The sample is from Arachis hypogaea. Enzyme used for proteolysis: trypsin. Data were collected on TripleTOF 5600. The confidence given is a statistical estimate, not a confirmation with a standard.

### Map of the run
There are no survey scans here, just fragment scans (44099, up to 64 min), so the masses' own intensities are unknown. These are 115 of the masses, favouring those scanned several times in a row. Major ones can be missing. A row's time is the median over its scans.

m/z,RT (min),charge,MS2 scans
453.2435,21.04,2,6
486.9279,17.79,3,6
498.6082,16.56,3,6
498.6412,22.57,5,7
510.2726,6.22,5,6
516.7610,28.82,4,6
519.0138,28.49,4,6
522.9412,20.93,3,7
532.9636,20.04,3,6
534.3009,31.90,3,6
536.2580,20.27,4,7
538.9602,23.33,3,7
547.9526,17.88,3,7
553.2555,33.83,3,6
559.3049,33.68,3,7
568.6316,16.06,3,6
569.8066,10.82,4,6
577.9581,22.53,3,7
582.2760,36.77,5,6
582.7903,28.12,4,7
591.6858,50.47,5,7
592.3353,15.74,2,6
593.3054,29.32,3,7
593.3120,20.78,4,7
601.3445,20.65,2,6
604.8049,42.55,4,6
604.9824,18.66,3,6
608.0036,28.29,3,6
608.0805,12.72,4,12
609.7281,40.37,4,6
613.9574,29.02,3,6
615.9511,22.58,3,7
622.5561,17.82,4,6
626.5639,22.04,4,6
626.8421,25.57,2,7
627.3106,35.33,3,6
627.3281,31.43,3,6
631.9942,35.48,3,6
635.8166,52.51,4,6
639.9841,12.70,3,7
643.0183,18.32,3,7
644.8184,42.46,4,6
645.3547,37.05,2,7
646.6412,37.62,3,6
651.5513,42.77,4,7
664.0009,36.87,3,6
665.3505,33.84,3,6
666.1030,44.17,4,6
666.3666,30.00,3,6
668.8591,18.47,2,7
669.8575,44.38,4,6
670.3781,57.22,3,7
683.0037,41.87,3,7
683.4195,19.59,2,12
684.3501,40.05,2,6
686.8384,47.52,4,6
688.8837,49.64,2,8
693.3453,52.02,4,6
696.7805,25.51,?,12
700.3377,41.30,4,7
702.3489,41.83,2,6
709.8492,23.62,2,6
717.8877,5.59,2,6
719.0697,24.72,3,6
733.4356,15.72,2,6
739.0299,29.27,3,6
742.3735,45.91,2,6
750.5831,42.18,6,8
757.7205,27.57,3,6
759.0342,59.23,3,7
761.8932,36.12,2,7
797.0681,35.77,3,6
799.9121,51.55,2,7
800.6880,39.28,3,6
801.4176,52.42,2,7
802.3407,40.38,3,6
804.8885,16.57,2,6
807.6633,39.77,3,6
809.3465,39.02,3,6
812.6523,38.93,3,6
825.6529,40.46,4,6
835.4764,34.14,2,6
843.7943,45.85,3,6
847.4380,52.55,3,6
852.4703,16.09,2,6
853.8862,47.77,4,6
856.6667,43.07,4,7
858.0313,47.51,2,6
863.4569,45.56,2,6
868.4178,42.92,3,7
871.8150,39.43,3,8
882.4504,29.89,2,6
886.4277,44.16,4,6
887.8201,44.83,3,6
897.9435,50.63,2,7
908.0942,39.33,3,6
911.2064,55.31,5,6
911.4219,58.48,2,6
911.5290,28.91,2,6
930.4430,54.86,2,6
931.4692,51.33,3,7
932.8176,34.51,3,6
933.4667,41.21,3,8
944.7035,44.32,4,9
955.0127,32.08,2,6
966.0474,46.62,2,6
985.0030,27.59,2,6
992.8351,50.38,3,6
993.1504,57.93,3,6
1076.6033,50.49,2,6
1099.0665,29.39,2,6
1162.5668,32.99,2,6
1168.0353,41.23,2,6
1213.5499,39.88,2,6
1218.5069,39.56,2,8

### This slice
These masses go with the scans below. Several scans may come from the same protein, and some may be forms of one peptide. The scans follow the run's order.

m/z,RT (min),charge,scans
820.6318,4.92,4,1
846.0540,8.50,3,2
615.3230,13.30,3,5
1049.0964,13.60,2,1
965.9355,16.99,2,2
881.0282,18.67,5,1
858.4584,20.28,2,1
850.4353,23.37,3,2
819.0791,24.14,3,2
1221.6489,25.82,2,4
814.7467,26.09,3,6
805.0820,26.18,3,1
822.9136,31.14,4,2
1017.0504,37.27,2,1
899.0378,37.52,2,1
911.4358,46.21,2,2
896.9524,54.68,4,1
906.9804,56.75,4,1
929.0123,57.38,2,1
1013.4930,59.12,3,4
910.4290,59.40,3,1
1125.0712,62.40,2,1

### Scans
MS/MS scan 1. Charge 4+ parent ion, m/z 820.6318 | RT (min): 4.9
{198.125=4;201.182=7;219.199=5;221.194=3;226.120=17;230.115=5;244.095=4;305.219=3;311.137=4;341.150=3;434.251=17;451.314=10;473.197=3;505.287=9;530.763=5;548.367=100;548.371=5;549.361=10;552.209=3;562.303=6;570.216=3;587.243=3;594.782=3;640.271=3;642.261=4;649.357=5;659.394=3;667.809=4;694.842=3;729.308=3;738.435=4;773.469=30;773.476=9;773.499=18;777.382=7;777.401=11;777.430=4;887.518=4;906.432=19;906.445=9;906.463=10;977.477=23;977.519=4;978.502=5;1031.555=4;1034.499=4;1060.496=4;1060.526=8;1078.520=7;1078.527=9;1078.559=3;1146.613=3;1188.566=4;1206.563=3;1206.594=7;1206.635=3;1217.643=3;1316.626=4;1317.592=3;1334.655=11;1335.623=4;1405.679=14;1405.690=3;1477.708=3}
Candidate: (itraq8)-EAGSQEATQQAAGTNENAADGSNPQPK(itraq8), 0.99
Protein: DNA replication licensing factor MCM6 (Ahy_B04g070362, A0A444ZGG8)
Peak identities:
{198.125=4 = ?;201.182=7 = ?;219.199=5 = ?;221.194=3 = ?;226.120=17 = ?;230.115=5 = ?;244.095=4 = ?;305.219=3 = ?;311.137=4 = ?;341.150=3 = ?;434.251=17 = b1;451.314=10 = y1;473.197=3 = ?;505.287=9 = b2;530.763=5 = ?;548.367=100 = ?;548.371=5 = y2;549.361=10 = ?;552.209=3 = ?;562.303=6 = b3;570.216=3 = ?;587.243=3 = ?;594.782=3 = ?;640.271=3 = ?;642.261=4 = ?;649.357=5 = b4;659.394=3 = y3-NH3;667.809=4 = ?;694.842=3 = ?;729.308=3 = ?;738.435=4 = ?;773.469=30 = ?;773.476=9 = y4;773.499=18 = ?;777.382=7 = ?;777.401=11 = b5;777.430=4 = ?;887.518=4 = y5;906.432=19 = ?;906.445=9 = b6;906.463=10 = ?;977.477=23 = b7;977.519=4 = ?;978.502=5 = ?;1031.555=4 = ?;1034.499=4 = ?;1060.496=4 = ?;1060.526=8 = b8-H2O;1078.520=7 = ?;1078.527=9 = b8;1078.559=3 = ?;1146.613=3 = y8;1188.566=4 = b9-H2O;1206.563=3 = ?;1206.594=7 = b9;1206.635=3 = ?;1217.643=3 = y9;1316.626=4 = b10-H2O;1317.592=3 = ?;1334.655=11 = b10;1335.623=4 = ?;1405.679=14 = ?;1405.690=3 = b11;1477.708=3 = ?}

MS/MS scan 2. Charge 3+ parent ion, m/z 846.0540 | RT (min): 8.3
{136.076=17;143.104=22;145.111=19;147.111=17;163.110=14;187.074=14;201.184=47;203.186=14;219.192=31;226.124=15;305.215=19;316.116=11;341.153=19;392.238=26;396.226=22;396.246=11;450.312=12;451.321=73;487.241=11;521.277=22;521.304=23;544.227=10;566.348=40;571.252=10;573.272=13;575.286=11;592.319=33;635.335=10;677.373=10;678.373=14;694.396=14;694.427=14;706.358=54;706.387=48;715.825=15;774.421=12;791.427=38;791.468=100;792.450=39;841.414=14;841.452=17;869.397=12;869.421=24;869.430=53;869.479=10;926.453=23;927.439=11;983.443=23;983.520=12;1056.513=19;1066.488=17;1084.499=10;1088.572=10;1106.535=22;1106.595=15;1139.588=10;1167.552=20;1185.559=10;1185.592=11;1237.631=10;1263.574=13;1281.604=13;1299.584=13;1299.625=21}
Candidate: (itraq8)-SEANYGGTTNMGEEPQDK(itraq8), 0.99
Protein: Pentacotripeptide-repeat region of PRORP domain-containing protein (Ahy_B09g100236, A0A444XX80)
Peak identities:
{136.076=17 = immonium Y;143.104=22 = ?;145.111=19 = ?;147.111=17 = ?;163.110=14 = ?;187.074=14 = ?;201.184=47 = ?;203.186=14 = ?;219.192=31 = ?;226.124=15 = ?;305.215=19 = ?;316.116=11 = ?;341.153=19 = ?;392.238=26 = b1;396.226=22 = y4²⁺;396.246=11 = ?;450.312=12 = ?;451.321=73 = y1;487.241=11 = ?;521.277=22 = b2;521.304=23 = ?;544.227=10 = ?;566.348=40 = y2;571.252=10 = ?;573.272=13 = ?;575.286=11 = ?;592.319=33 = b3;635.335=10 = ?;677.373=10 = y3-NH3;678.373=14 = ?;694.396=14 = y3;694.427=14 = ?;706.358=54 = b4;706.387=48 = ?;715.825=15 = ?;774.421=12 = y4-NH3;791.427=38 = ?;791.468=100 = y4;792.450=39 = ?;841.414=14 = ?;841.452=17 = ?;869.397=12 = ?;869.421=24 = ?;869.430=53 = b5;869.479=10 = ?;926.453=23 = b6;927.439=11 = ?;983.443=23 = ?;983.520=12 = ?;1056.513=19 = a8;1066.488=17 = b8-H2O;1084.499=10 = b8;1088.572=10 = y7-H2O;1106.535=22 = y7;1106.595=15 = ?;1139.588=10 = ?;1167.552=20 = b9-H2O;1185.559=10 = b9;1185.592=11 = ?;1237.631=10 = ?;1263.574=13 = ?;1281.604=13 = b10-H2O;1299.584=13 = ?;1299.625=21 = b10}

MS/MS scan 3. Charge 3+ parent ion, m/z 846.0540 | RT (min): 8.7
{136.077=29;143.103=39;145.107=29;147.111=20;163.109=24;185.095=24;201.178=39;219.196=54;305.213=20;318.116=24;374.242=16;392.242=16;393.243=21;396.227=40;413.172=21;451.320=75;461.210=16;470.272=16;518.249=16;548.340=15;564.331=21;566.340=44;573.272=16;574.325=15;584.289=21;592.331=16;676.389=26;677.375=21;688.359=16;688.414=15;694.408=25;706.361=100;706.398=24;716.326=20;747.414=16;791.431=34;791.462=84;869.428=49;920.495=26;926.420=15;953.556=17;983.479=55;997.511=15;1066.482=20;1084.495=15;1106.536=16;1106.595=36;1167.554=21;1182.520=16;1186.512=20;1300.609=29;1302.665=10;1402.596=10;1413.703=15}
Same precursor as scan 2 and at about the same time. The peaks in common include scan 2's b3, b4, b5, y1, y2, y3, y4 and y4²⁺.
Candidate: (itraq8)-SEANYGGTTNMGEEPQDK(itraq8), 0.99
Protein: Pentacotripeptide-repeat region of PRORP domain-containing protein (Ahy_B09g100236, A0A444XX80)
Peak identities:
{136.077=29 = immonium Y;143.103=39 = ?;145.107=29 = ?;147.111=20 = ?;163.109=24 = ?;185.095=24 = ?;201.178=39 = ?;219.196=54 = ?;305.213=20 = tag ion;318.116=24 = ?;374.242=16 = ?;392.242=16 = b1;393.243=21 = ?;396.227=40 = y4²⁺;413.172=21 = ?;451.320=75 = y1;461.210=16 = ?;470.272=16 = ?;518.249=16 = ?;548.340=15 = y2-H2O;564.331=21 = a3;566.340=44 = y2;573.272=16 = ?;574.325=15 = b3-H2O;584.289=21 = ?;592.331=16 = b3;676.389=26 = y3-H2O;677.375=21 = y3-NH3;688.359=16 = b4-H2O;688.414=15 = ?;694.408=25 = y3;706.361=100 = b4;706.398=24 = ?;716.326=20 = ?;747.414=16 = ?;791.431=34 = ?;791.462=84 = y4;869.428=49 = b5;920.495=26 = y5;926.420=15 = ?;953.556=17 = ?;983.479=55 = b7;997.511=15 = ?;1066.482=20 = ?;1084.495=15 = ?;1106.536=16 = ?;1106.595=36 = ?;1167.554=21 = b9-H2O;1182.520=16 = ?;1186.512=20 = ?;1300.609=29 = ?;1302.665=10 = ?;1402.596=10 = ?;1413.703=15 = ?}

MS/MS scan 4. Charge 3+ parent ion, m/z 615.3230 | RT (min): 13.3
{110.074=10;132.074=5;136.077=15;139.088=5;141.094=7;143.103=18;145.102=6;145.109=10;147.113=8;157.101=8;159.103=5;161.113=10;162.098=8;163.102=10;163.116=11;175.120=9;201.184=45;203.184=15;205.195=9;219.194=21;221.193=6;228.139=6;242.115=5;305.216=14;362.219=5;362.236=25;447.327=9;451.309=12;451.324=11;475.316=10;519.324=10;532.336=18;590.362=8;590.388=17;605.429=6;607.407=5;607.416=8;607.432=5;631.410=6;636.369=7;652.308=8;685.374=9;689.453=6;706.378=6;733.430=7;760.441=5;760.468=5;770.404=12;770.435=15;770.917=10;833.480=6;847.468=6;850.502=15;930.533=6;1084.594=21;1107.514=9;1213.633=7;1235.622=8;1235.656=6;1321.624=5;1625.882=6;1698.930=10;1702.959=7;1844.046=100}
Candidate: not identified

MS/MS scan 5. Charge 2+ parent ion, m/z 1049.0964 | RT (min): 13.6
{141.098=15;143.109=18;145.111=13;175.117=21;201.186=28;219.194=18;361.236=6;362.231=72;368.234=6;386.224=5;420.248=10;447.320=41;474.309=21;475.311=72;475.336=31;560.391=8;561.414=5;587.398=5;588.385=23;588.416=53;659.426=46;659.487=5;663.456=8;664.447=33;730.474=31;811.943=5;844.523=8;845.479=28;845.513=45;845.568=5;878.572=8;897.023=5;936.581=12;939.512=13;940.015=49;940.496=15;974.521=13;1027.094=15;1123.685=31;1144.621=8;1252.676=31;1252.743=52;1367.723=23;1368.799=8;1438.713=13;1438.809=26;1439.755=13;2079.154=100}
Candidate: (itraq8)-GILAADESTGTIGK(itraq8)R, 0.99
Protein: Fructose-bisphosphate aldolase (Ahy_A07g032979, T2B9M0)
Peak identities:
{141.098=15 = ?;143.109=18 = ?;145.111=13 = ?;175.117=21 = y1;201.186=28 = ?;219.194=18 = ?;361.236=6 = ?;362.231=72 = b1;368.234=6 = ?;386.224=5 = ?;420.248=10 = ?;447.320=41 = a2;474.309=21 = ?;475.311=72 = b2;475.336=31 = ?;560.391=8 = ?;561.414=5 = ?;587.398=5 = ?;588.385=23 = ?;588.416=53 = ?;659.426=46 = b4;659.487=5 = ?;663.456=8 = ?;664.447=33 = y3;730.474=31 = b5;811.943=5 = y13²⁺;844.523=8 = ?;845.479=28 = ?;845.513=45 = b6;845.568=5 = ?;878.572=8 = y5;897.023=5 = ?;936.581=12 = ?;939.512=13 = ?;940.015=49 = ?;940.496=15 = ?;974.521=13 = b7;1027.094=15 = ?;1123.685=31 = y8;1144.621=8 = b9-H2O;1252.676=31 = ?;1252.743=52 = ?;1367.723=23 = y10;1368.799=8 = ?;1438.713=13 = ?;1438.809=26 = ?;1439.755=13 = ?;2079.154=100 = ?}

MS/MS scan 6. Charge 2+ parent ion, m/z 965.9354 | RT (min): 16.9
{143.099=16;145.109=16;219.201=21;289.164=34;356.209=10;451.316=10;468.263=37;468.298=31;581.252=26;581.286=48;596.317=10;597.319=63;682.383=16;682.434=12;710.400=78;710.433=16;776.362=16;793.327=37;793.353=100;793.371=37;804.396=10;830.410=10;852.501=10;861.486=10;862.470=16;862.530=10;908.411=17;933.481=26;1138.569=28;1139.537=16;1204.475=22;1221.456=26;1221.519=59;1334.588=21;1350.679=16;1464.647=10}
Candidate: (itraq8)-YELPTDDPDYENR, 0.90
Protein: RING-type E3 ubiquitin transferase (Ahy_B09g099671, A0A444XUJ1)
Peak identities:
{143.099=16 = ?;145.109=16 = ?;219.201=21 = ?;289.164=34 = y2;356.209=10 = ?;451.316=10 = ?;468.263=37 = ?;468.298=31 = ?;581.252=26 = ?;581.286=48 = ?;596.317=10 = ?;597.319=63 = b2;682.383=16 = ?;682.434=12 = ?;710.400=78 = b3;710.433=16 = ?;776.362=16 = ?;793.327=37 = ?;793.353=100 = y6;793.371=37 = ?;804.396=10 = ?;830.410=10 = ?;852.501=10 = ?;861.486=10 = ?;862.470=16 = ?;862.530=10 = ?;908.411=17 = ?;933.481=26 = ?;1138.569=28 = b7;1139.537=16 = ?;1204.475=22 = y10-NH3;1221.456=26 = ?;1221.519=59 = y10;1334.588=21 = y11;1350.679=16 = ?;1464.647=10 = ?}

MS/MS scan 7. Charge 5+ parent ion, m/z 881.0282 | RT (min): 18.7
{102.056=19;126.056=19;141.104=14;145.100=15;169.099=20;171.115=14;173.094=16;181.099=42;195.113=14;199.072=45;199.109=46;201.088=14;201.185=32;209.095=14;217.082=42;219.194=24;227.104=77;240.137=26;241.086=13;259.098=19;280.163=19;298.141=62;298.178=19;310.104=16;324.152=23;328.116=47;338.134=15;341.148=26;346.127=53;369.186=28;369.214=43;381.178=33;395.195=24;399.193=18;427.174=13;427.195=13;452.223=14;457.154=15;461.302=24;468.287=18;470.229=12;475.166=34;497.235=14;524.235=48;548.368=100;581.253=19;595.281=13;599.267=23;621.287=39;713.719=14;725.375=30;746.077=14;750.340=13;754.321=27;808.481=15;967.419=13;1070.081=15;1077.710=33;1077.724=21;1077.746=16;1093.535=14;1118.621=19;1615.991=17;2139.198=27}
Candidate: (ac)-SSEEPTVAVEQPAAEPEATAEPPPEAEPENPTPK(itraq8)PK(itraq8), 0.60
Protein: H15 domain-containing protein (Ahy_A06g026377, A0A445CKB3), if the peptide is right
Peak identities:
{102.056=19 = a1;126.056=19 = ?;141.104=14 = ?;145.100=15 = ?;169.099=20 = ?;171.115=14 = ?;173.094=16 = ?;181.099=42 = ?;195.113=14 = ?;199.072=45 = b2-H2O;199.109=46 = ?;201.088=14 = ?;201.185=32 = ?;209.095=14 = ?;217.082=42 = b2;219.194=24 = ?;227.104=77 = ?;240.137=26 = ?;241.086=13 = ?;259.098=19 = ?;280.163=19 = ?;298.141=62 = AEP internal;298.178=19 = ?;310.104=16 = ?;324.152=23 = EPP internal;328.116=47 = b3-H2O;338.134=15 = ?;341.148=26 = PEN internal;346.127=53 = b3;369.186=28 = ?;369.214=43 = PTVA internal;381.178=33 = ?;395.195=24 = ?;399.193=18 = ?;427.174=13 = ?;427.195=13 = ?;452.223=14 = ?;457.154=15 = b4-H2O;461.302=24 = ?;468.287=18 = ?;470.229=12 = ?;475.166=34 = b4;497.235=14 = ?;524.235=48 = PPEAE internal;548.368=100 = y2;581.253=19 = ?;595.281=13 = ?;599.267=23 = PEATAE internal;621.287=39 = PPPEAE internal;713.719=14 = ?;725.375=30 = ?;746.077=14 = y15³⁺;750.340=13 = ?;754.321=27 = b7-H2O;808.481=15 = y9²⁺;967.419=13 = ?;1070.081=15 = y14²⁺;1077.710=33 = ?;1077.724=21 = y4;1077.746=16 = ?;1093.535=14 = ?;1118.621=19 = y15²⁺;1615.991=17 = y9;2139.198=27 = y14}

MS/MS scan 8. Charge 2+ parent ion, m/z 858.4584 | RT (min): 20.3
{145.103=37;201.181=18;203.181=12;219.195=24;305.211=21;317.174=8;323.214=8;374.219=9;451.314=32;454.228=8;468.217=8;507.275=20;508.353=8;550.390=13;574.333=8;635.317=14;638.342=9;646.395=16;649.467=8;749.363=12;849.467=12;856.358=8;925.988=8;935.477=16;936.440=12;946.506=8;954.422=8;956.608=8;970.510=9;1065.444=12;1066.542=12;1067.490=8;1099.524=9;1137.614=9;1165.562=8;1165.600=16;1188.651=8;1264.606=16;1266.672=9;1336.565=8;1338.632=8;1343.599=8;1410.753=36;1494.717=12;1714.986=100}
Candidate: (itraq8)-SDQNWMVVK(itraq8) isolated at M+1, 0.90
Protein: Methyltransferase (Ahy_B02g058662, A0A445AF18)
Peak identities:
{145.103=37 = ?;201.181=18 = ?;203.181=12 = ?;219.195=24 = ?;305.211=21 = tag ion;317.174=8 = ?;323.214=8 = ?;374.219=9 = ?;451.314=32 = y1;454.228=8 = ?;468.217=8 = ?;507.275=20 = b2;508.353=8 = ?;550.390=13 = y2;574.333=8 = ?;635.317=14 = ?;638.342=9 = ?;646.395=16 = ?;649.467=8 = y3;749.363=12 = b4;849.467=12 = prec-NH3²⁺;856.358=8 = ?;925.988=8 = ?;935.477=16 = ?;936.440=12 = ?;946.506=8 = ?;954.422=8 = ?;956.608=8 = ?;970.510=9 = ?;1065.444=12 = ?;1066.542=12 = ?;1067.490=8 = ?;1099.524=9 = ?;1137.614=9 = ?;1165.562=8 = b7;1165.600=16 = ?;1188.651=8 = ?;1264.606=16 = b8;1266.672=9 = ?;1336.565=8 = ?;1338.632=8 = ?;1343.599=8 = ?;1410.753=36 = ?;1494.717=12 = ?;1714.986=100 = ?}

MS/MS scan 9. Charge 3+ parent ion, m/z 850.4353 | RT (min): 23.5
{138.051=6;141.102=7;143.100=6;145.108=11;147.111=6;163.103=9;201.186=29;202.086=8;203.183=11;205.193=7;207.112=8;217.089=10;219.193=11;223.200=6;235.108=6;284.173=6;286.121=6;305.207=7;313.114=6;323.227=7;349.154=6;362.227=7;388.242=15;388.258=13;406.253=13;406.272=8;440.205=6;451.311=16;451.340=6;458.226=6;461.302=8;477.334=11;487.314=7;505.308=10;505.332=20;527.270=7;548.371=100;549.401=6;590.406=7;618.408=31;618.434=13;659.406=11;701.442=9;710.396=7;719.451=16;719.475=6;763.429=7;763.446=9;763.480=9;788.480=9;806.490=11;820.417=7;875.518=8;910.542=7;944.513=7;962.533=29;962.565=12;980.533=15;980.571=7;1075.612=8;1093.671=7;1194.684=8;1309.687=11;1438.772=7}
Candidate: (itraq8)-TVLTSSSLTDENSFSQPK(itraq8), 0.99
Protein: non-reducing end alpha-L-arabinofuranosidase (Ahy_A06g028806, A0A445CRN7)
Peak identities:
{138.051=6 = ?;141.102=7 = ?;143.100=6 = ?;145.108=11 = ?;147.111=6 = ?;163.103=9 = ?;201.186=29 = ?;202.086=8 = ?;203.183=11 = ?;205.193=7 = ?;207.112=8 = SF-CO internal;217.089=10 = ?;219.193=11 = ?;223.200=6 = ?;235.108=6 = SF internal;284.173=6 = ?;286.121=6 = ?;305.207=7 = ?;313.114=6 = ?;323.227=7 = ?;349.154=6 = ?;362.227=7 = ?;388.242=15 = ?;388.258=13 = ?;406.253=13 = b1;406.272=8 = ?;440.205=6 = ?;451.311=16 = y1;451.340=6 = ?;458.226=6 = ?;461.302=8 = ?;477.334=11 = a2;487.314=7 = b2-H2O;505.308=10 = ?;505.332=20 = b2;527.270=7 = ?;548.371=100 = y2;549.401=6 = ?;590.406=7 = ?;618.408=31 = b3;618.434=13 = ?;659.406=11 = y3-NH3;701.442=9 = b4-H2O;710.396=7 = ?;719.451=16 = b4;719.475=6 = ?;763.429=7 = ?;763.446=9 = y4;763.480=9 = ?;788.480=9 = b5-H2O;806.490=11 = b5;820.417=7 = y12-NH3²⁺;875.518=8 = b6-H2O;910.542=7 = y5;944.513=7 = ?;962.533=29 = b7-H2O;962.565=12 = ?;980.533=15 = y6-NH3;980.571=7 = b7;1075.612=8 = b8-H2O;1093.671=7 = ?;1194.684=8 = b9;1309.687=11 = ?;1438.772=7 = b11}

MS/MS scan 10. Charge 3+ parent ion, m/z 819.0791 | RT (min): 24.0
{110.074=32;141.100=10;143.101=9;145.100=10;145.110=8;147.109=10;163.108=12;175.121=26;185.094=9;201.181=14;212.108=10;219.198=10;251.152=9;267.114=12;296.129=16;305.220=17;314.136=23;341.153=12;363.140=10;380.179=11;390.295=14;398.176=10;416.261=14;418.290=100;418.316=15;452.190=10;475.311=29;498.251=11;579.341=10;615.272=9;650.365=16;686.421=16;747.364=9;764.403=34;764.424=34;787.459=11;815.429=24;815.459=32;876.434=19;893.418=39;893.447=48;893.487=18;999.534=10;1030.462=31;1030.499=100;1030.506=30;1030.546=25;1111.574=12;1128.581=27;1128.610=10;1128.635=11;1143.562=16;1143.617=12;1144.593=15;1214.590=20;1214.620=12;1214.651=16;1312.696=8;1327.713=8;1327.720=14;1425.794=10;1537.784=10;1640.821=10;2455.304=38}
Candidate: (itraq8)-IGPNEPSELAIHENAYGLAR, 0.99
Protein: a variant or close relative of Fructose-bisphosphate aldolase (Ahy_A07g032979, T2B9M0)
Peak identities:
{110.074=32 = immonium H;141.100=10 = ?;143.101=9 = ?;145.100=10 = ?;145.110=8 = ?;147.109=10 = ?;163.108=12 = ?;175.121=26 = y1;185.094=9 = ?;201.181=14 = ?;212.108=10 = ?;219.198=10 = ?;251.152=9 = IH internal;267.114=12 = ?;296.129=16 = ?;305.220=17 = ?;314.136=23 = EPS internal;341.153=12 = ?;363.140=10 = ?;380.179=11 = ?;390.295=14 = a1;398.176=10 = ?;416.261=14 = y4;418.290=100 = b1;418.316=15 = ?;452.190=10 = HENA internal;475.311=29 = b2;498.251=11 = PSELA internal;579.341=10 = ?;615.272=9 = ?;650.365=16 = y6;686.421=16 = b4;747.364=9 = y7-NH3;764.403=34 = y7;764.424=34 = ?;787.459=11 = a5;815.429=24 = ?;815.459=32 = b5;876.434=19 = y8-NH3;893.418=39 = ?;893.447=48 = y8;893.487=18 = ?;999.534=10 = b7;1030.462=31 = ?;1030.499=100 = ?;1030.506=30 = y9;1030.546=25 = ?;1111.574=12 = b8-NH3;1128.581=27 = b8;1128.610=10 = ?;1128.635=11 = ?;1143.562=16 = ?;1143.617=12 = ?;1144.593=15 = ?;1214.590=20 = ?;1214.620=12 = y11;1214.651=16 = ?;1312.696=8 = b10;1327.713=8 = y12;1327.720=14 = ?;1425.794=10 = b11;1537.784=10 = ?;1640.821=10 = y15;2455.304=38 = ?}

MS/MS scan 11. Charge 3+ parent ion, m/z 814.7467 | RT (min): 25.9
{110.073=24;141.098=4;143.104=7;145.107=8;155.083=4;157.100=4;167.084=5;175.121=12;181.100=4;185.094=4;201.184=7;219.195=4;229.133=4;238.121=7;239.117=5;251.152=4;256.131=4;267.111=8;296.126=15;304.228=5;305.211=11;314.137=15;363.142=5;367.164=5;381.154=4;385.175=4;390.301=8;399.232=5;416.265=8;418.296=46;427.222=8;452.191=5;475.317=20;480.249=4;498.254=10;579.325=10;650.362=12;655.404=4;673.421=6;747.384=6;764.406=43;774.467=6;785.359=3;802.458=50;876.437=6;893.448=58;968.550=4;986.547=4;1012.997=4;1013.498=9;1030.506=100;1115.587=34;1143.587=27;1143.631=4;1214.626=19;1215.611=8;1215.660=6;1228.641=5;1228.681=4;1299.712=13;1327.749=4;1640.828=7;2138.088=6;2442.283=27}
Candidate: (itraq8)-IGPTEPSELAIHENAYGLAR, 0.99
Protein: Fructose-bisphosphate aldolase (Ahy_A07g032979, T2B9M0)
Peak identities:
{110.073=24 = immonium H;141.098=4 = ?;143.104=7 = ?;145.107=8 = ?;155.083=4 = ?;157.100=4 = ?;167.084=5 = ?;175.121=12 = y1;181.100=4 = ?;185.094=4 = PS internal;201.184=7 = ?;219.195=4 = ?;229.133=4 = y2-NH3;238.121=7 = GPT-H2O internal;239.117=5 = ?;251.152=4 = IH internal;256.131=4 = GPT internal;267.111=8 = HE internal;296.126=15 = EPS-H2O internal;304.228=5 = ?;305.211=11 = tag ion;314.137=15 = EPS internal;363.142=5 = HEN-H2O internal;367.164=5 = ?;381.154=4 = HEN internal;385.175=4 = GPTE internal;390.301=8 = a1;399.232=5 = y4-NH3;416.265=8 = y4;418.296=46 = b1;427.222=8 = PSEL internal;452.191=5 = HENA internal;475.317=20 = b2;480.249=4 = ?;498.254=10 = PSELA internal;579.325=10 = y5;650.362=12 = y6;655.404=4 = b4-H2O;673.421=6 = b4;747.384=6 = y7-NH3;764.406=43 = y7;774.467=6 = a5;785.359=3 = ?;802.458=50 = b5;876.437=6 = ?;893.448=58 = y8;968.550=4 = ?;986.547=4 = b7;1012.997=4 = y19²⁺;1013.498=9 = y19²⁺+i;1030.506=100 = y9;1115.587=34 = b8;1143.587=27 = y10;1143.631=4 = ?;1214.626=19 = y11;1215.611=8 = ?;1215.660=6 = ?;1228.641=5 = ?;1228.681=4 = b9;1299.712=13 = b10;1327.749=4 = ?;1640.828=7 = y15;2138.088=6 = ?;2442.283=27 = prec}

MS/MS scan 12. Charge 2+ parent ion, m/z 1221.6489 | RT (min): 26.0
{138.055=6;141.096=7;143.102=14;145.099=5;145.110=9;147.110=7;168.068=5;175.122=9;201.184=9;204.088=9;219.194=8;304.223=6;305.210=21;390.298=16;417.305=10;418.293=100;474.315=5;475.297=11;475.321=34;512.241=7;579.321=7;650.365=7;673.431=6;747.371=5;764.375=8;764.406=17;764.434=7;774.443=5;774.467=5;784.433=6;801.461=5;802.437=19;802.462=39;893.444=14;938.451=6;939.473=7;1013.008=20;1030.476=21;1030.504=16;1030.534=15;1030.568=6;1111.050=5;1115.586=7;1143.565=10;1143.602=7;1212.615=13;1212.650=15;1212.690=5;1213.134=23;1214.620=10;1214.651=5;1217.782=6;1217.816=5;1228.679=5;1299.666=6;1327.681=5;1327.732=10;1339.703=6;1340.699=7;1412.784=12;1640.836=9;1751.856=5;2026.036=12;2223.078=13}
Same neutral mass as scan 11, in a different charge state and at about the same time. Recurring here: scan 11's y6, y7, y8, y9, y10, y11, y15 and y19²⁺.
Candidate: (itraq8)-IGPTEPSELAIHENAYGLAR, 0.99
Protein: Fructose-bisphosphate aldolase (Ahy_A07g032979, T2B9M0)
Peak identities:
{138.055=6 = ?;141.096=7 = ?;143.102=14 = ?;145.099=5 = ?;145.110=9 = ?;147.110=7 = ?;168.068=5 = ?;175.122=9 = y1;201.184=9 = ?;204.088=9 = ?;219.194=8 = ?;304.223=6 = ?;305.210=21 = ?;390.298=16 = a1;417.305=10 = ?;418.293=100 = b1;474.315=5 = ?;475.297=11 = ?;475.321=34 = b2;512.241=7 = ?;579.321=7 = y5;650.365=7 = y6;673.431=6 = b4;747.371=5 = y7-NH3;764.375=8 = ?;764.406=17 = y7;764.434=7 = ?;774.443=5 = ?;774.467=5 = a5;784.433=6 = ?;801.461=5 = ?;802.437=19 = ?;802.462=39 = b5;893.444=14 = y8;938.451=6 = ?;939.473=7 = ?;1013.008=20 = y19²⁺;1030.476=21 = ?;1030.504=16 = y9;1030.534=15 = ?;1030.568=6 = ?;1111.050=5 = ?;1115.586=7 = b8;1143.565=10 = ?;1143.602=7 = y10;1212.615=13 = ?;1212.650=15 = prec-H2O²⁺;1212.690=5 = ?;1213.134=23 = prec-NH3²⁺;1214.620=10 = y11;1214.651=5 = ?;1217.782=6 = ?;1217.816=5 = ?;1228.679=5 = b9;1299.666=6 = ?;1327.681=5 = ?;1327.732=10 = y12;1339.703=6 = ?;1340.699=7 = ?;1412.784=12 = b11;1640.836=9 = y15;1751.856=5 = y16-H2O;2026.036=12 = ?;2223.078=13 = ?}

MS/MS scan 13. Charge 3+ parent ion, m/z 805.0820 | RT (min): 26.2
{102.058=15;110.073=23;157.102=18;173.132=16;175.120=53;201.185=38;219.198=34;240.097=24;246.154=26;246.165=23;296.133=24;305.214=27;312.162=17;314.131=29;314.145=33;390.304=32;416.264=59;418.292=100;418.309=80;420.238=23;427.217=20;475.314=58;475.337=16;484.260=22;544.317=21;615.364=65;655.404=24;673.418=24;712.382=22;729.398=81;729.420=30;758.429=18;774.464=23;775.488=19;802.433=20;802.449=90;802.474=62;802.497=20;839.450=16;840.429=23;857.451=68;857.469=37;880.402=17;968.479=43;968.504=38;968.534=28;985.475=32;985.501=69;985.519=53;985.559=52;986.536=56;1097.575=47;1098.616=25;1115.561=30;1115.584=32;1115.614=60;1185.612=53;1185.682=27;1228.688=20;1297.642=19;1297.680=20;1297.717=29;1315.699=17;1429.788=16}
Candidate: (itraq8)-IGPTEPSELSIQQNAQGLAR, 0.99
Protein: a variant or close relative of Fructose-bisphosphate aldolase (Ahy_A07g032979, T2B9M0)
Peak identities:
{102.058=15 = ?;110.073=23 = ?;157.102=18 = ?;173.132=16 = ?;175.120=53 = y1;201.185=38 = ?;219.198=34 = ?;240.097=24 = ?;246.154=26 = y2;246.165=23 = ?;296.133=24 = ?;305.214=27 = tag ion;312.162=17 = ?;314.131=29 = EPS internal;314.145=33 = QNA internal;390.304=32 = a1;416.264=59 = y4;418.292=100 = b1;418.309=80 = ?;420.238=23 = ?;427.217=20 = PSEL internal;475.314=58 = b2;475.337=16 = ?;484.260=22 = ?;544.317=21 = y5;615.364=65 = y6;655.404=24 = b4-H2O;673.418=24 = b4;712.382=22 = y7-NH3;729.398=81 = y7;729.420=30 = ?;758.429=18 = ?;774.464=23 = a5;775.488=19 = ?;802.433=20 = ?;802.449=90 = b5;802.474=62 = ?;802.497=20 = ?;839.450=16 = ?;840.429=23 = y8-NH3;857.451=68 = y8;857.469=37 = ?;880.402=17 = ?;968.479=43 = y9-NH3;968.504=38 = ?;968.534=28 = b7-H2O;985.475=32 = ?;985.501=69 = ?;985.519=53 = y9;985.559=52 = ?;986.536=56 = b7;1097.575=47 = b8-H2O;1098.616=25 = y10;1115.561=30 = ?;1115.584=32 = b8;1115.614=60 = ?;1185.612=53 = y11;1185.682=27 = ?;1228.688=20 = b9;1297.642=19 = ?;1297.680=20 = b10-H2O;1297.717=29 = ?;1315.699=17 = b10;1429.788=16 = ?}

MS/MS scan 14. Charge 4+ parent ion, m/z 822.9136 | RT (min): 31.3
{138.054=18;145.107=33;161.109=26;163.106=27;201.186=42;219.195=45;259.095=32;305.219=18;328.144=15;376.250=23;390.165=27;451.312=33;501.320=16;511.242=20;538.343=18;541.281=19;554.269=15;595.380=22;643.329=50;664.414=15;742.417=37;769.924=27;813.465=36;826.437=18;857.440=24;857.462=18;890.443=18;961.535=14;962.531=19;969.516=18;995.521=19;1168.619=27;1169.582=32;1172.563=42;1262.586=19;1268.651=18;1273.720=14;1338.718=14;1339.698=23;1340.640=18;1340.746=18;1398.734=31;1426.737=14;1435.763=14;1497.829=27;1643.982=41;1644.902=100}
Candidate: (itraq8)-TTNVHGEELIVTTTSPYEQAAFGSK(itraq8), 0.90
Protein: MPN domain-containing protein (Ahy_A07g037399, A0A445CIN5)
Peak identities:
{138.054=18 = ?;145.107=33 = ?;161.109=26 = ?;163.106=27 = ?;201.186=42 = ?;219.195=45 = ?;259.095=32 = ?;305.219=18 = ?;328.144=15 = ?;376.250=23 = ?;390.165=27 = ?;451.312=33 = y1;501.320=16 = ?;511.242=20 = ?;538.343=18 = y2;541.281=19 = ?;554.269=15 = ?;595.380=22 = ?;643.329=50 = b9²⁺;664.414=15 = ?;742.417=37 = ?;769.924=27 = ?;813.465=36 = y5;826.437=18 = ?;857.440=24 = ?;857.462=18 = b5;890.443=18 = ?;961.535=14 = ?;962.531=19 = ?;969.516=18 = ?;995.521=19 = ?;1168.619=27 = ?;1169.582=32 = ?;1172.563=42 = b8;1262.586=19 = ?;1268.651=18 = ?;1273.720=14 = ?;1338.718=14 = ?;1339.698=23 = ?;1340.640=18 = ?;1340.746=18 = ?;1398.734=31 = b10;1426.737=14 = ?;1435.763=14 = ?;1497.829=27 = ?;1643.982=41 = ?;1644.902=100 = ?}

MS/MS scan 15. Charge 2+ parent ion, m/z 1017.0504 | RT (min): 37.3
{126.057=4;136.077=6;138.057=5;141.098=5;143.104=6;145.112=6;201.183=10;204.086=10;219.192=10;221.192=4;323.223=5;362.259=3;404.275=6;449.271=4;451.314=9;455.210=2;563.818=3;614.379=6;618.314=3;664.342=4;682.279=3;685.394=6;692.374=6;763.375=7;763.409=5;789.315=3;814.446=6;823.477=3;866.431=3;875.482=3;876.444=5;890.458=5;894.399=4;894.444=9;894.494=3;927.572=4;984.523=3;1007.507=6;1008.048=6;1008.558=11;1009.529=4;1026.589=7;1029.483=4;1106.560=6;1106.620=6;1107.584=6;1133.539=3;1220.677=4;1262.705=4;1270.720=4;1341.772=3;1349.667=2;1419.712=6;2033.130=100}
Candidate: (itraq8)-GSNEAMLVIEAYK(itraq8), 0.99
Protein: DUF3700 domain-containing protein (Ahy_A08g040233, A0A445BYK5)
Peak identities:
{126.057=4 = ?;136.077=6 = immonium Y;138.057=5 = ?;141.098=5 = ?;143.104=6 = ?;145.112=6 = ?;201.183=10 = ?;204.086=10 = ?;219.192=10 = ?;221.192=4 = ?;323.223=5 = ?;362.259=3 = ?;404.275=6 = ?;449.271=4 = b2;451.314=9 = y1;455.210=2 = ?;563.818=3 = ?;614.379=6 = y2;618.314=3 = ?;664.342=4 = ?;682.279=3 = ?;685.394=6 = ?;692.374=6 = ?;763.375=7 = b5;763.409=5 = ?;789.315=3 = ?;814.446=6 = y4;823.477=3 = ?;866.431=3 = a6;875.482=3 = ?;876.444=5 = ?;890.458=5 = ?;894.399=4 = ?;894.444=9 = b6;894.494=3 = ?;927.572=4 = ?;984.523=3 = ?;1007.507=6 = b7;1008.048=6 = prec-H2O²⁺;1008.558=11 = prec-NH3²⁺;1009.529=4 = ?;1026.589=7 = y6;1029.483=4 = ?;1106.560=6 = b8;1106.620=6 = ?;1107.584=6 = ?;1133.539=3 = ?;1220.677=4 = ?;1262.705=4 = ?;1270.720=4 = y8;1341.772=3 = y9;1349.667=2 = ?;1419.712=6 = b11;2033.130=100 = ?}

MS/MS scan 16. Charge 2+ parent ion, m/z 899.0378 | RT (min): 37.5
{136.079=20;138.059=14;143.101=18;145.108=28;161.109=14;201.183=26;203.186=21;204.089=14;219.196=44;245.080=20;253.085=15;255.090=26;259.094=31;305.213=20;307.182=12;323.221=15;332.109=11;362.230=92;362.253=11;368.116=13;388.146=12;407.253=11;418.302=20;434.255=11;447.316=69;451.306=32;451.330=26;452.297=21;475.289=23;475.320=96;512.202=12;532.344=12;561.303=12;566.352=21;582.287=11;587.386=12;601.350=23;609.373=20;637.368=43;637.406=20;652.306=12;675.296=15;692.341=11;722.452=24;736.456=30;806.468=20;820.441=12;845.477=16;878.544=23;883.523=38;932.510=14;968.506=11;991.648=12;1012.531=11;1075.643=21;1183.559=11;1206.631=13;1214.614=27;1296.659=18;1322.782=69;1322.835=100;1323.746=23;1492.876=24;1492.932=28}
Candidate: (itraq8)-GIPAYLGVLGTK(itraq8), 0.90
Protein: Methyltransferase (Ahy_B02g058662, A0A445AF18)
Peak identities:
{136.079=20 = ?;138.059=14 = ?;143.101=18 = ?;145.108=28 = ?;161.109=14 = ?;201.183=26 = ?;203.186=21 = ?;204.089=14 = ?;219.196=44 = ?;245.080=20 = ?;253.085=15 = ?;255.090=26 = ?;259.094=31 = ?;305.213=20 = tag ion;307.182=12 = ?;323.221=15 = ?;332.109=11 = ?;362.230=92 = b1;362.253=11 = ?;368.116=13 = ?;388.146=12 = ?;407.253=11 = ?;418.302=20 = ?;434.255=11 = ?;447.316=69 = a2;451.306=32 = ?;451.330=26 = ?;452.297=21 = ?;475.289=23 = ?;475.320=96 = b2;512.202=12 = ?;532.344=12 = ?;561.303=12 = ?;566.352=21 = ?;582.287=11 = ?;587.386=12 = ?;601.350=23 = ?;609.373=20 = ?;637.368=43 = ?;637.406=20 = ?;652.306=12 = ?;675.296=15 = ?;692.341=11 = ?;722.452=24 = ?;736.456=30 = ?;806.468=20 = b5;820.441=12 = ?;845.477=16 = ?;878.544=23 = y6;883.523=38 = ?;932.510=14 = ?;968.506=11 = ?;991.648=12 = y7;1012.531=11 = ?;1075.643=21 = b8;1183.559=11 = ?;1206.631=13 = ?;1214.614=27 = ?;1296.659=18 = ?;1322.782=69 = y10;1322.835=100 = ?;1323.746=23 = ?;1492.876=24 = ?;1492.932=28 = ?}

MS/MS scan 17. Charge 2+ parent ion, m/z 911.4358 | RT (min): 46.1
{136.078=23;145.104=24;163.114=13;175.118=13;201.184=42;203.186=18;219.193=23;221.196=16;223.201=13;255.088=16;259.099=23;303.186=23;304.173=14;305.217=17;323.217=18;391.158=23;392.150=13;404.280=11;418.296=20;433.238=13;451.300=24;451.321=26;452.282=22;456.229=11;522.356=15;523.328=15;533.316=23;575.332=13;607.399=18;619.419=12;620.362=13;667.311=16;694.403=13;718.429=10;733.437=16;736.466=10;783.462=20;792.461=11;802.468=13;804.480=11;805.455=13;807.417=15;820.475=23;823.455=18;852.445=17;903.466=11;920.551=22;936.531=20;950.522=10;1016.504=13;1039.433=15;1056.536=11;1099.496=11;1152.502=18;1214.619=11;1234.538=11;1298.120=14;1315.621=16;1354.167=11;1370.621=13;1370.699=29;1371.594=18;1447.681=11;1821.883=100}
Candidate: (itraq8)-FAFIEFTDEDGAR, 0.90
Protein: RRM domain-containing protein (Ahy_A06g030198, A0A445CVI8)
Peak identities:
{136.078=23 = ?;145.104=24 = ?;163.114=13 = ?;175.118=13 = y1;201.184=42 = ?;203.186=18 = ?;219.193=23 = ?;221.196=16 = ?;223.201=13 = ?;255.088=16 = ?;259.099=23 = ?;303.186=23 = ?;304.173=14 = ?;305.217=17 = ?;323.217=18 = ?;391.158=23 = ?;392.150=13 = ?;404.280=11 = ?;418.296=20 = ?;433.238=13 = ?;451.300=24 = ?;451.321=26 = ?;452.282=22 = b1;456.229=11 = ?;522.356=15 = ?;523.328=15 = ?;533.316=23 = ?;575.332=13 = ?;607.399=18 = ?;619.419=12 = ?;620.362=13 = ?;667.311=16 = ?;694.403=13 = ?;718.429=10 = ?;733.437=16 = ?;736.466=10 = ?;783.462=20 = b4;792.461=11 = ?;802.468=13 = ?;804.480=11 = ?;805.455=13 = ?;807.417=15 = ?;820.475=23 = ?;823.455=18 = ?;852.445=17 = ?;903.466=11 = ?;920.551=22 = ?;936.531=20 = ?;950.522=10 = ?;1016.504=13 = ?;1039.433=15 = y9;1056.536=11 = ?;1099.496=11 = ?;1152.502=18 = y10;1214.619=11 = ?;1234.538=11 = ?;1298.120=14 = ?;1315.621=16 = ?;1354.167=11 = ?;1370.621=13 = y12;1370.699=29 = ?;1371.594=18 = ?;1447.681=11 = ?;1821.883=100 = prec}

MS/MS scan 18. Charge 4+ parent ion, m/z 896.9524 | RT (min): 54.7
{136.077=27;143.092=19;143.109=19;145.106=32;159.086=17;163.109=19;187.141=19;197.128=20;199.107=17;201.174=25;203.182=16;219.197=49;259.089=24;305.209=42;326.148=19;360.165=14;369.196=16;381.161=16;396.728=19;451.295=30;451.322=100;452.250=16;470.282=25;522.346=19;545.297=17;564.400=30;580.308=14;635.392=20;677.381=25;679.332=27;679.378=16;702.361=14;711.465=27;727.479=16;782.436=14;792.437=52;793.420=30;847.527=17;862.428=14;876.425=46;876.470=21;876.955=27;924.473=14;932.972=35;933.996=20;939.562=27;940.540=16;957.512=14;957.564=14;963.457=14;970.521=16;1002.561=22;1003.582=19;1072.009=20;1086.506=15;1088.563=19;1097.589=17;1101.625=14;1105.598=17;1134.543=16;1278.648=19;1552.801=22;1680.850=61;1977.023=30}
Candidate: (itraq8)-SK(itraq8)DPNDGTEQALLSELSSFN(deam)DYLK(itraq8), 0.85
Protein: GST N-terminal domain-containing protein (Ahy_A03g011327, A0A445DQE6)
Peak identities:
{136.077=27 = immonium Y;143.092=19 = ?;143.109=19 = ?;145.106=32 = ?;159.086=17 = ?;163.109=19 = ?;187.141=19 = ?;197.128=20 = ?;199.107=17 = ?;201.174=25 = ?;203.182=16 = ?;219.197=49 = ?;259.089=24 = ?;305.209=42 = tag ion;326.148=19 = ?;360.165=14 = ?;369.196=16 = ?;381.161=16 = ?;396.728=19 = ?;451.295=30 = ?;451.322=100 = y1;452.250=16 = ?;470.282=25 = b3²⁺;522.346=19 = ?;545.297=17 = ?;564.400=30 = y2;580.308=14 = ?;635.392=20 = ?;677.381=25 = ?;679.332=27 = ?;679.378=16 = ?;702.361=14 = ?;711.465=27 = ?;727.479=16 = y3;782.436=14 = ?;792.437=52 = ?;793.420=30 = ?;847.527=17 = ?;862.428=14 = ?;876.425=46 = ?;876.470=21 = b11²⁺;876.955=27 = ?;924.473=14 = b12-NH3²⁺;932.972=35 = ?;933.996=20 = ?;939.562=27 = b3;940.540=16 = ?;957.512=14 = y5;957.564=14 = ?;963.457=14 = ?;970.521=16 = ?;1002.561=22 = ?;1003.582=19 = ?;1072.009=20 = ?;1086.506=15 = ?;1088.563=19 = b15-H2O²⁺;1097.589=17 = b15²⁺;1101.625=14 = ?;1105.598=17 = ?;1134.543=16 = ?;1278.648=19 = y8;1552.801=22 = b9;1680.850=61 = b10;1977.023=30 = ?}

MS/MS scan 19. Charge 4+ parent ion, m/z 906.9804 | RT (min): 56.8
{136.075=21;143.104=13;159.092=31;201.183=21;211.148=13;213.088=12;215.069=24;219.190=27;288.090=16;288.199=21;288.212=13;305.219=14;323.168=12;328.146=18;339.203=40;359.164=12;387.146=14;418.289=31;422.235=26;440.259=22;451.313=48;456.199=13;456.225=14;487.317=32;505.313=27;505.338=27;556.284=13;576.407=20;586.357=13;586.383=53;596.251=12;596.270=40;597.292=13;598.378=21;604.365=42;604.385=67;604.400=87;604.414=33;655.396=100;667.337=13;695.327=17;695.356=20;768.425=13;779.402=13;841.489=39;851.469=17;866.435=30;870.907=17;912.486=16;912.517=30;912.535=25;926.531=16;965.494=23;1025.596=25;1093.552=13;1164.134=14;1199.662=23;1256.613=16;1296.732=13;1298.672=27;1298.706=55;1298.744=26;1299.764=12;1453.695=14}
Candidate: (itraq8)-ISVPPQTGDVPLQTLYSLN(deam)GDVIAWGFK(itraq8), 0.70 / (itraq8)-ISVPPQTGDVPLQTLYSLNGDVIAWGFK(itraq8) isolated at M+1, 0.15
Either deamidation, or the instrument picked a heavier isotope.
Protein: DUF642 domain-containing protein (Ahy_B08g091074, A0A444Y1E4)
Peak identities, taking the likeliest candidate:
{136.075=21 = immonium Y;143.104=13 = ?;159.092=31 = immonium W;201.183=21 = ?;211.148=13 = ?;213.088=12 = ?;215.069=24 = ?;219.190=27 = ?;288.090=16 = ?;288.199=21 = ?;288.212=13 = ?;305.219=14 = ?;323.168=12 = ?;328.146=18 = ?;339.203=40 = PLQ internal;359.164=12 = ?;387.146=14 = ?;418.289=31 = b1;422.235=26 = ?;440.259=22 = ?;451.313=48 = y1;456.199=13 = ?;456.225=14 = ?;487.317=32 = b2-H2O;505.313=27 = ?;505.338=27 = b2;556.284=13 = ?;576.407=20 = a3;586.357=13 = ?;586.383=53 = b3-H2O;596.251=12 = ?;596.270=40 = PPQTGD internal;597.292=13 = ?;598.378=21 = y2;604.365=42 = ?;604.385=67 = ?;604.400=87 = b3;604.414=33 = ?;655.396=100 = y3;667.337=13 = ?;695.327=17 = ?;695.356=20 = ?;768.425=13 = ?;779.402=13 = ?;841.489=39 = y4;851.469=17 = ?;866.435=30 = ?;870.907=17 = ?;912.486=16 = ?;912.517=30 = y5;912.535=25 = ?;926.531=16 = ?;965.494=23 = ?;1025.596=25 = y6;1093.552=13 = ?;1164.134=14 = y18²⁺;1199.662=23 = b9;1256.613=16 = ?;1296.732=13 = y9;1298.672=27 = ?;1298.706=55 = ?;1298.744=26 = b10;1299.764=12 = ?;1453.695=14 = ?}

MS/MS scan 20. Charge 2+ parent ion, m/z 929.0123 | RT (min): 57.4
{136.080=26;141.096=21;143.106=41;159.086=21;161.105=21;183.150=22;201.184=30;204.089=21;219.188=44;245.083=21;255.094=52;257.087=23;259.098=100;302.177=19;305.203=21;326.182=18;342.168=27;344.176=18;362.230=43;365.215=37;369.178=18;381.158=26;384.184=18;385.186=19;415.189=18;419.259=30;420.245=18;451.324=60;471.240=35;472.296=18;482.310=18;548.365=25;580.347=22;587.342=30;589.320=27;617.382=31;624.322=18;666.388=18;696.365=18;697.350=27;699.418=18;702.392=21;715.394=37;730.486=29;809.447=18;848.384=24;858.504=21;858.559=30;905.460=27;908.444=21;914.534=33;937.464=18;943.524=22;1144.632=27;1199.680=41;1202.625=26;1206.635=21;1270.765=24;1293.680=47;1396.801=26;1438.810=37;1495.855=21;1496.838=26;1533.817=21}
Candidate: (itraq8)-GGPAAGIDVLLEVWR, 0.99
Protein: Uric acid degradation bifunctional protein TTL (DS421_19g643820, A0A6B9V524)
Peak identities:
{136.080=26 = ?;141.096=21 = ?;143.106=41 = ?;159.086=21 = ?;161.105=21 = ?;183.150=22 = ?;201.184=30 = ?;204.089=21 = ?;219.188=44 = ?;245.083=21 = ?;255.094=52 = ?;257.087=23 = ?;259.098=100 = ?;302.177=19 = ?;305.203=21 = ?;326.182=18 = ?;342.168=27 = ?;344.176=18 = y2-NH3;362.230=43 = b1;365.215=37 = ?;369.178=18 = ?;381.158=26 = ?;384.184=18 = ?;385.186=19 = ?;415.189=18 = ?;419.259=30 = b2;420.245=18 = ?;451.324=60 = ?;471.240=35 = ?;472.296=18 = ?;482.310=18 = ?;548.365=25 = ?;580.347=22 = ?;587.342=30 = b4;589.320=27 = y4;617.382=31 = ?;624.322=18 = ?;666.388=18 = ?;696.365=18 = ?;697.350=27 = ?;699.418=18 = ?;702.392=21 = y5;715.394=37 = b6;730.486=29 = ?;809.447=18 = ?;848.384=24 = ?;858.504=21 = ?;858.559=30 = ?;905.460=27 = ?;908.444=21 = ?;914.534=33 = y7;937.464=18 = ?;943.524=22 = b8;1144.632=27 = ?;1199.680=41 = y10;1202.625=26 = ?;1206.635=21 = ?;1270.765=24 = ?;1293.680=47 = ?;1396.801=26 = ?;1438.810=37 = y13;1495.855=21 = y14;1496.838=26 = b13;1533.817=21 = ?}

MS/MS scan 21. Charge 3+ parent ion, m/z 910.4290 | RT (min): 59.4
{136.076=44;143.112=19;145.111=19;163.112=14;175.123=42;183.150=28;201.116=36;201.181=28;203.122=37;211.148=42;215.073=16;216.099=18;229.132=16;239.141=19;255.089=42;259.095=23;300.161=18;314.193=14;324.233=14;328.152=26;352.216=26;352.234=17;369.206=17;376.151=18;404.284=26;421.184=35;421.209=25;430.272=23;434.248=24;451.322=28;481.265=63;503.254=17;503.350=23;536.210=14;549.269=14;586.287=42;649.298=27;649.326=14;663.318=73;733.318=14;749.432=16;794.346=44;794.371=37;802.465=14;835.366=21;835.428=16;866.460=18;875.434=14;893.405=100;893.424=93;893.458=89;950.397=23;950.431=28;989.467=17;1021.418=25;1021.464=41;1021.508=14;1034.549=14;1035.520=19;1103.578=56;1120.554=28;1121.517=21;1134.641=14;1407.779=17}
Candidate: (itraq8)-ENDMVPLYETLVADSVLDMDR, 0.99
Protein: 26S proteasome regulatory subunit RPN7 (Ahy_B01g054157, A0A445ATF2)
Peak identities:
{136.076=44 = immonium Y;143.112=19 = ?;145.111=19 = ?;163.112=14 = ?;175.123=42 = ?;183.150=28 = ?;201.116=36 = ?;201.181=28 = ?;203.122=37 = ?;211.148=42 = ?;215.073=16 = ?;216.099=18 = ?;229.132=16 = ?;239.141=19 = ?;255.089=42 = ?;259.095=23 = ?;300.161=18 = ?;314.193=14 = ?;324.233=14 = ?;328.152=26 = ?;352.216=26 = ?;352.234=17 = ?;369.206=17 = ?;376.151=18 = ?;404.284=26 = ?;421.184=35 = y3;421.209=25 = ?;430.272=23 = ?;434.248=24 = b1;451.322=28 = ?;481.265=63 = ?;503.254=17 = ?;503.350=23 = ?;536.210=14 = y4;549.269=14 = ?;586.287=42 = ?;649.298=27 = y5;649.326=14 = ?;663.318=73 = b3;733.318=14 = ?;749.432=16 = ?;794.346=44 = ?;794.371=37 = b4;802.465=14 = ?;835.366=21 = ?;835.428=16 = ?;866.460=18 = ?;875.434=14 = b5-H2O;893.405=100 = ?;893.424=93 = b5;893.458=89 = ?;950.397=23 = ?;950.431=28 = y8;989.467=17 = ?;1021.418=25 = ?;1021.464=41 = y9;1021.508=14 = ?;1034.549=14 = ?;1035.520=19 = ?;1103.578=56 = b7;1120.554=28 = ?;1121.517=21 = ?;1134.641=14 = ?;1407.779=17 = ?}

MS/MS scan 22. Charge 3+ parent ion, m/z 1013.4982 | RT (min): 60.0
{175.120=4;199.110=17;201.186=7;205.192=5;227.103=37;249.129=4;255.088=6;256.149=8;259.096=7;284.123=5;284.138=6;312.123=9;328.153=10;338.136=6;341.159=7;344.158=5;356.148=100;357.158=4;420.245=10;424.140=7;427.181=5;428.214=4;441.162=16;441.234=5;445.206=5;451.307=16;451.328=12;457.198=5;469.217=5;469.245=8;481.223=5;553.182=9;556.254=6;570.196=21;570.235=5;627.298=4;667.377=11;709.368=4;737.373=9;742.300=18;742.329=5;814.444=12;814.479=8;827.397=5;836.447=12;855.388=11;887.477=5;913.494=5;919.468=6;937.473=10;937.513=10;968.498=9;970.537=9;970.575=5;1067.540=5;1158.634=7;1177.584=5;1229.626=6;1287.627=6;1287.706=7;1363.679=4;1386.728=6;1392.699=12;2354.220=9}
Candidate: (itraq8)-DGPYVTPEEAVAIYTTTVHWLESR, 0.90
Protein: MPN domain-containing protein (Ahy_A07g037399, A0A445CIN5)
Peak identities:
{175.120=4 = y1;199.110=17 = ?;201.186=7 = ?;205.192=5 = ?;227.103=37 = ?;249.129=4 = ?;255.088=6 = ?;256.149=8 = ?;259.096=7 = ?;284.123=5 = ?;284.138=6 = ?;312.123=9 = ?;328.153=10 = ?;338.136=6 = ?;341.159=7 = ?;344.158=5 = ?;356.148=100 = ?;357.158=4 = ?;420.245=10 = b1;424.140=7 = ?;427.181=5 = ?;428.214=4 = ?;441.162=16 = ?;441.234=5 = ?;445.206=5 = ?;451.307=16 = ?;451.328=12 = ?;457.198=5 = ?;469.217=5 = ?;469.245=8 = ?;481.223=5 = ?;553.182=9 = ?;556.254=6 = ?;570.196=21 = ?;570.235=5 = ?;627.298=4 = ?;667.377=11 = ?;709.368=4 = ?;737.373=9 = b4;742.300=18 = ?;742.329=5 = ?;814.444=12 = ?;814.479=8 = ?;827.397=5 = ?;836.447=12 = b5;855.388=11 = ?;887.477=5 = ?;913.494=5 = ?;919.468=6 = ?;937.473=10 = ?;937.513=10 = ?;968.498=9 = ?;970.537=9 = ?;970.575=5 = ?;1067.540=5 = ?;1158.634=7 = ?;1177.584=5 = ?;1229.626=6 = y10;1287.627=6 = ?;1287.706=7 = ?;1363.679=4 = b10;1386.728=6 = ?;1392.699=12 = y11;2354.220=9 = ?}

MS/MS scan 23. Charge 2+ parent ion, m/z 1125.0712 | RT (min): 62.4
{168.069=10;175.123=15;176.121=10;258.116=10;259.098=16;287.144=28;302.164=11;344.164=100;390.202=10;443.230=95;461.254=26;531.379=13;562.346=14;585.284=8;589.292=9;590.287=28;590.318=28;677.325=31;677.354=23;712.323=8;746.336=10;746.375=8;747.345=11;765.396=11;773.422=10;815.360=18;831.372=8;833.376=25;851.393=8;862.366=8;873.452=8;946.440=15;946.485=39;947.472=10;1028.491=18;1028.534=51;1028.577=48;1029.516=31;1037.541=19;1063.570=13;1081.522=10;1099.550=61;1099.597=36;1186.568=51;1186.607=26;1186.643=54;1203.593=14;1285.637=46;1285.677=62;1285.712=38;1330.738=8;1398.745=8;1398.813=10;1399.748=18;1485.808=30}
Candidate: (ac)-MLGVFSSSIVSAPEELVAAGSR, 0.99
Protein: DUF3700 domain-containing protein (Ahy_B01g055867, A0A445AXB7)
Peak identities:
{168.069=10 = ?;175.123=15 = ?;176.121=10 = ?;258.116=10 = ?;259.098=16 = ?;287.144=28 = b2;302.164=11 = ?;344.164=100 = b3;390.202=10 = y4;443.230=95 = b4;461.254=26 = y5;531.379=13 = ?;562.346=14 = ?;585.284=8 = y12-NH3²⁺;589.292=9 = ?;590.287=28 = ?;590.318=28 = ?;677.325=31 = b6;677.354=23 = ?;712.323=8 = ?;746.336=10 = ?;746.375=8 = ?;747.345=11 = ?;765.396=11 = ?;773.422=10 = ?;815.360=18 = ?;831.372=8 = ?;833.376=25 = b8-H2O;851.393=8 = b8;862.366=8 = ?;873.452=8 = ?;946.440=15 = ?;946.485=39 = b9-H2O;947.472=10 = ?;1028.491=18 = ?;1028.534=51 = y10;1028.577=48 = ?;1029.516=31 = ?;1037.541=19 = ?;1063.570=13 = b10;1081.522=10 = ?;1099.550=61 = ?;1099.597=36 = ?;1186.568=51 = ?;1186.607=26 = y12;1186.643=54 = ?;1203.593=14 = b12-H2O;1285.637=46 = ?;1285.677=62 = y13;1285.712=38 = ?;1330.738=8 = ?;1398.745=8 = y14;1398.813=10 = ?;1399.748=18 = ?;1485.808=30 = y15}

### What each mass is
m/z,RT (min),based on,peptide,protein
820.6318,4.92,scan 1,(itraq8)-EAGSQEATQQAAGTNENAADGSNPQPK(itraq8),DNA replication licensing factor MCM6 (A0A444ZGG8)
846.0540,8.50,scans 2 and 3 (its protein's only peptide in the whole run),(itraq8)-SEANYGGTTNMGEEPQDK(itraq8),Pentacotripeptide-repeat region of PRORP domain-containing protein (A0A444XX80) (rests on one peptide)
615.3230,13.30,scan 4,no label,-
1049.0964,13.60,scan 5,(itraq8)-GILAADESTGTIGK(itraq8)R,Fructose-bisphosphate aldolase (T2B9M0)
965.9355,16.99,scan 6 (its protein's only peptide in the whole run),(itraq8)-YELPTDDPDYENR,RING-type E3 ubiquitin transferase (A0A444XUJ1) (rests on one peptide)
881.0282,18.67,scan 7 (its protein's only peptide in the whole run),(ac)-SSEEPTVAVEQPAAEPEATAEPPPEAEPENPTPK(itraq8)PK(itraq8) (uncertain),"H15 domain-containing protein (A0A445CKB3), if the peptide is right (rests on one peptide)"
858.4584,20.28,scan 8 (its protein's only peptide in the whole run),(itraq8)-SDQNWMVVK(itraq8) isolated at M+1,Methyltransferase (A0A445AF18) (rests on one peptide)
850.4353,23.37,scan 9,(itraq8)-TVLTSSSLTDENSFSQPK(itraq8),non-reducing end alpha-L-arabinofuranosidase (A0A445CRN7)
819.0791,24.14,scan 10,(itraq8)-IGPNEPSELAIHENAYGLAR,a variant or close relative of Fructose-bisphosphate aldolase (T2B9M0)
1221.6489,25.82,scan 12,(itraq8)-IGPTEPSELAIHENAYGLAR,Fructose-bisphosphate aldolase (T2B9M0)
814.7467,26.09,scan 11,(itraq8)-IGPTEPSELAIHENAYGLAR,Fructose-bisphosphate aldolase (T2B9M0)
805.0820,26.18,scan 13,(itraq8)-IGPTEPSELSIQQNAQGLAR,a variant or close relative of Fructose-bisphosphate aldolase (T2B9M0)
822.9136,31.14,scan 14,(itraq8)-TTNVHGEELIVTTTSPYEQAAFGSK(itraq8),MPN domain-containing protein (A0A445CIN5)
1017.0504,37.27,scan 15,(itraq8)-GSNEAMLVIEAYK(itraq8),DUF3700 domain-containing protein (A0A445BYK5)
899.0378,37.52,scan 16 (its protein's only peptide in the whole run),(itraq8)-GIPAYLGVLGTK(itraq8),Methyltransferase (A0A445AF18) (rests on one peptide)
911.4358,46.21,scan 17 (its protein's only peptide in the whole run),(itraq8)-FAFIEFTDEDGAR,RRM domain-containing protein (A0A445CVI8) (rests on one peptide)
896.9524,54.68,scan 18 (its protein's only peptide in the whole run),(itraq8)-SK(itraq8)DPNDGTEQALLSELSSFN(deam)DYLK(itraq8),GST N-terminal domain-containing protein (A0A445DQE6) (rests on one peptide)
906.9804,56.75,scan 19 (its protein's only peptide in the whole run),(itraq8)-ISVPPQTGDVPLQTLYSLN(deam)GDVIAWGFK(itraq8) (uncertain),DUF642 domain-containing protein (A0A444Y1E4) (rests on one peptide)
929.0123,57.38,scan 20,(itraq8)-GGPAAGIDVLLEVWR,Uric acid degradation bifunctional protein TTL (A0A6B9V524)
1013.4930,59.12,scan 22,(itraq8)-DGPYVTPEEAVAIYTTTVHWLESR,MPN domain-containing protein (A0A445CIN5)
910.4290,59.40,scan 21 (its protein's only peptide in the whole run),(itraq8)-ENDMVPLYETLVADSVLDMDR,26S proteasome regulatory subunit RPN7 (A0A445ATF2) (rests on one peptide)
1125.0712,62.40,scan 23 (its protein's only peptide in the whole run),(ac)-MLGVFSSSIVSAPEELVAAGSR,DUF3700 domain-containing protein (A0A445AXB7) (rests on one peptide)

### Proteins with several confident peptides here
- Scans 5, 10, 11, 12 and 13: 4 peptides of Fructose-bisphosphate aldolase (Ahy_A07g032979, T2B9M0) or of its close relatives.
- Scans 8 and 16: 2 peptides of Methyltransferase (Ahy_B02g058662, A0A445AF18). These scans cover residues 241-249 and 334-345 of its 684 residues.
- Scans 14 and 22: 2 peptides of MPN domain-containing protein (Ahy_A07g037399, A0A445CIN5). These scans cover residues 814-837 and 2056-2080 of its 2346 residues.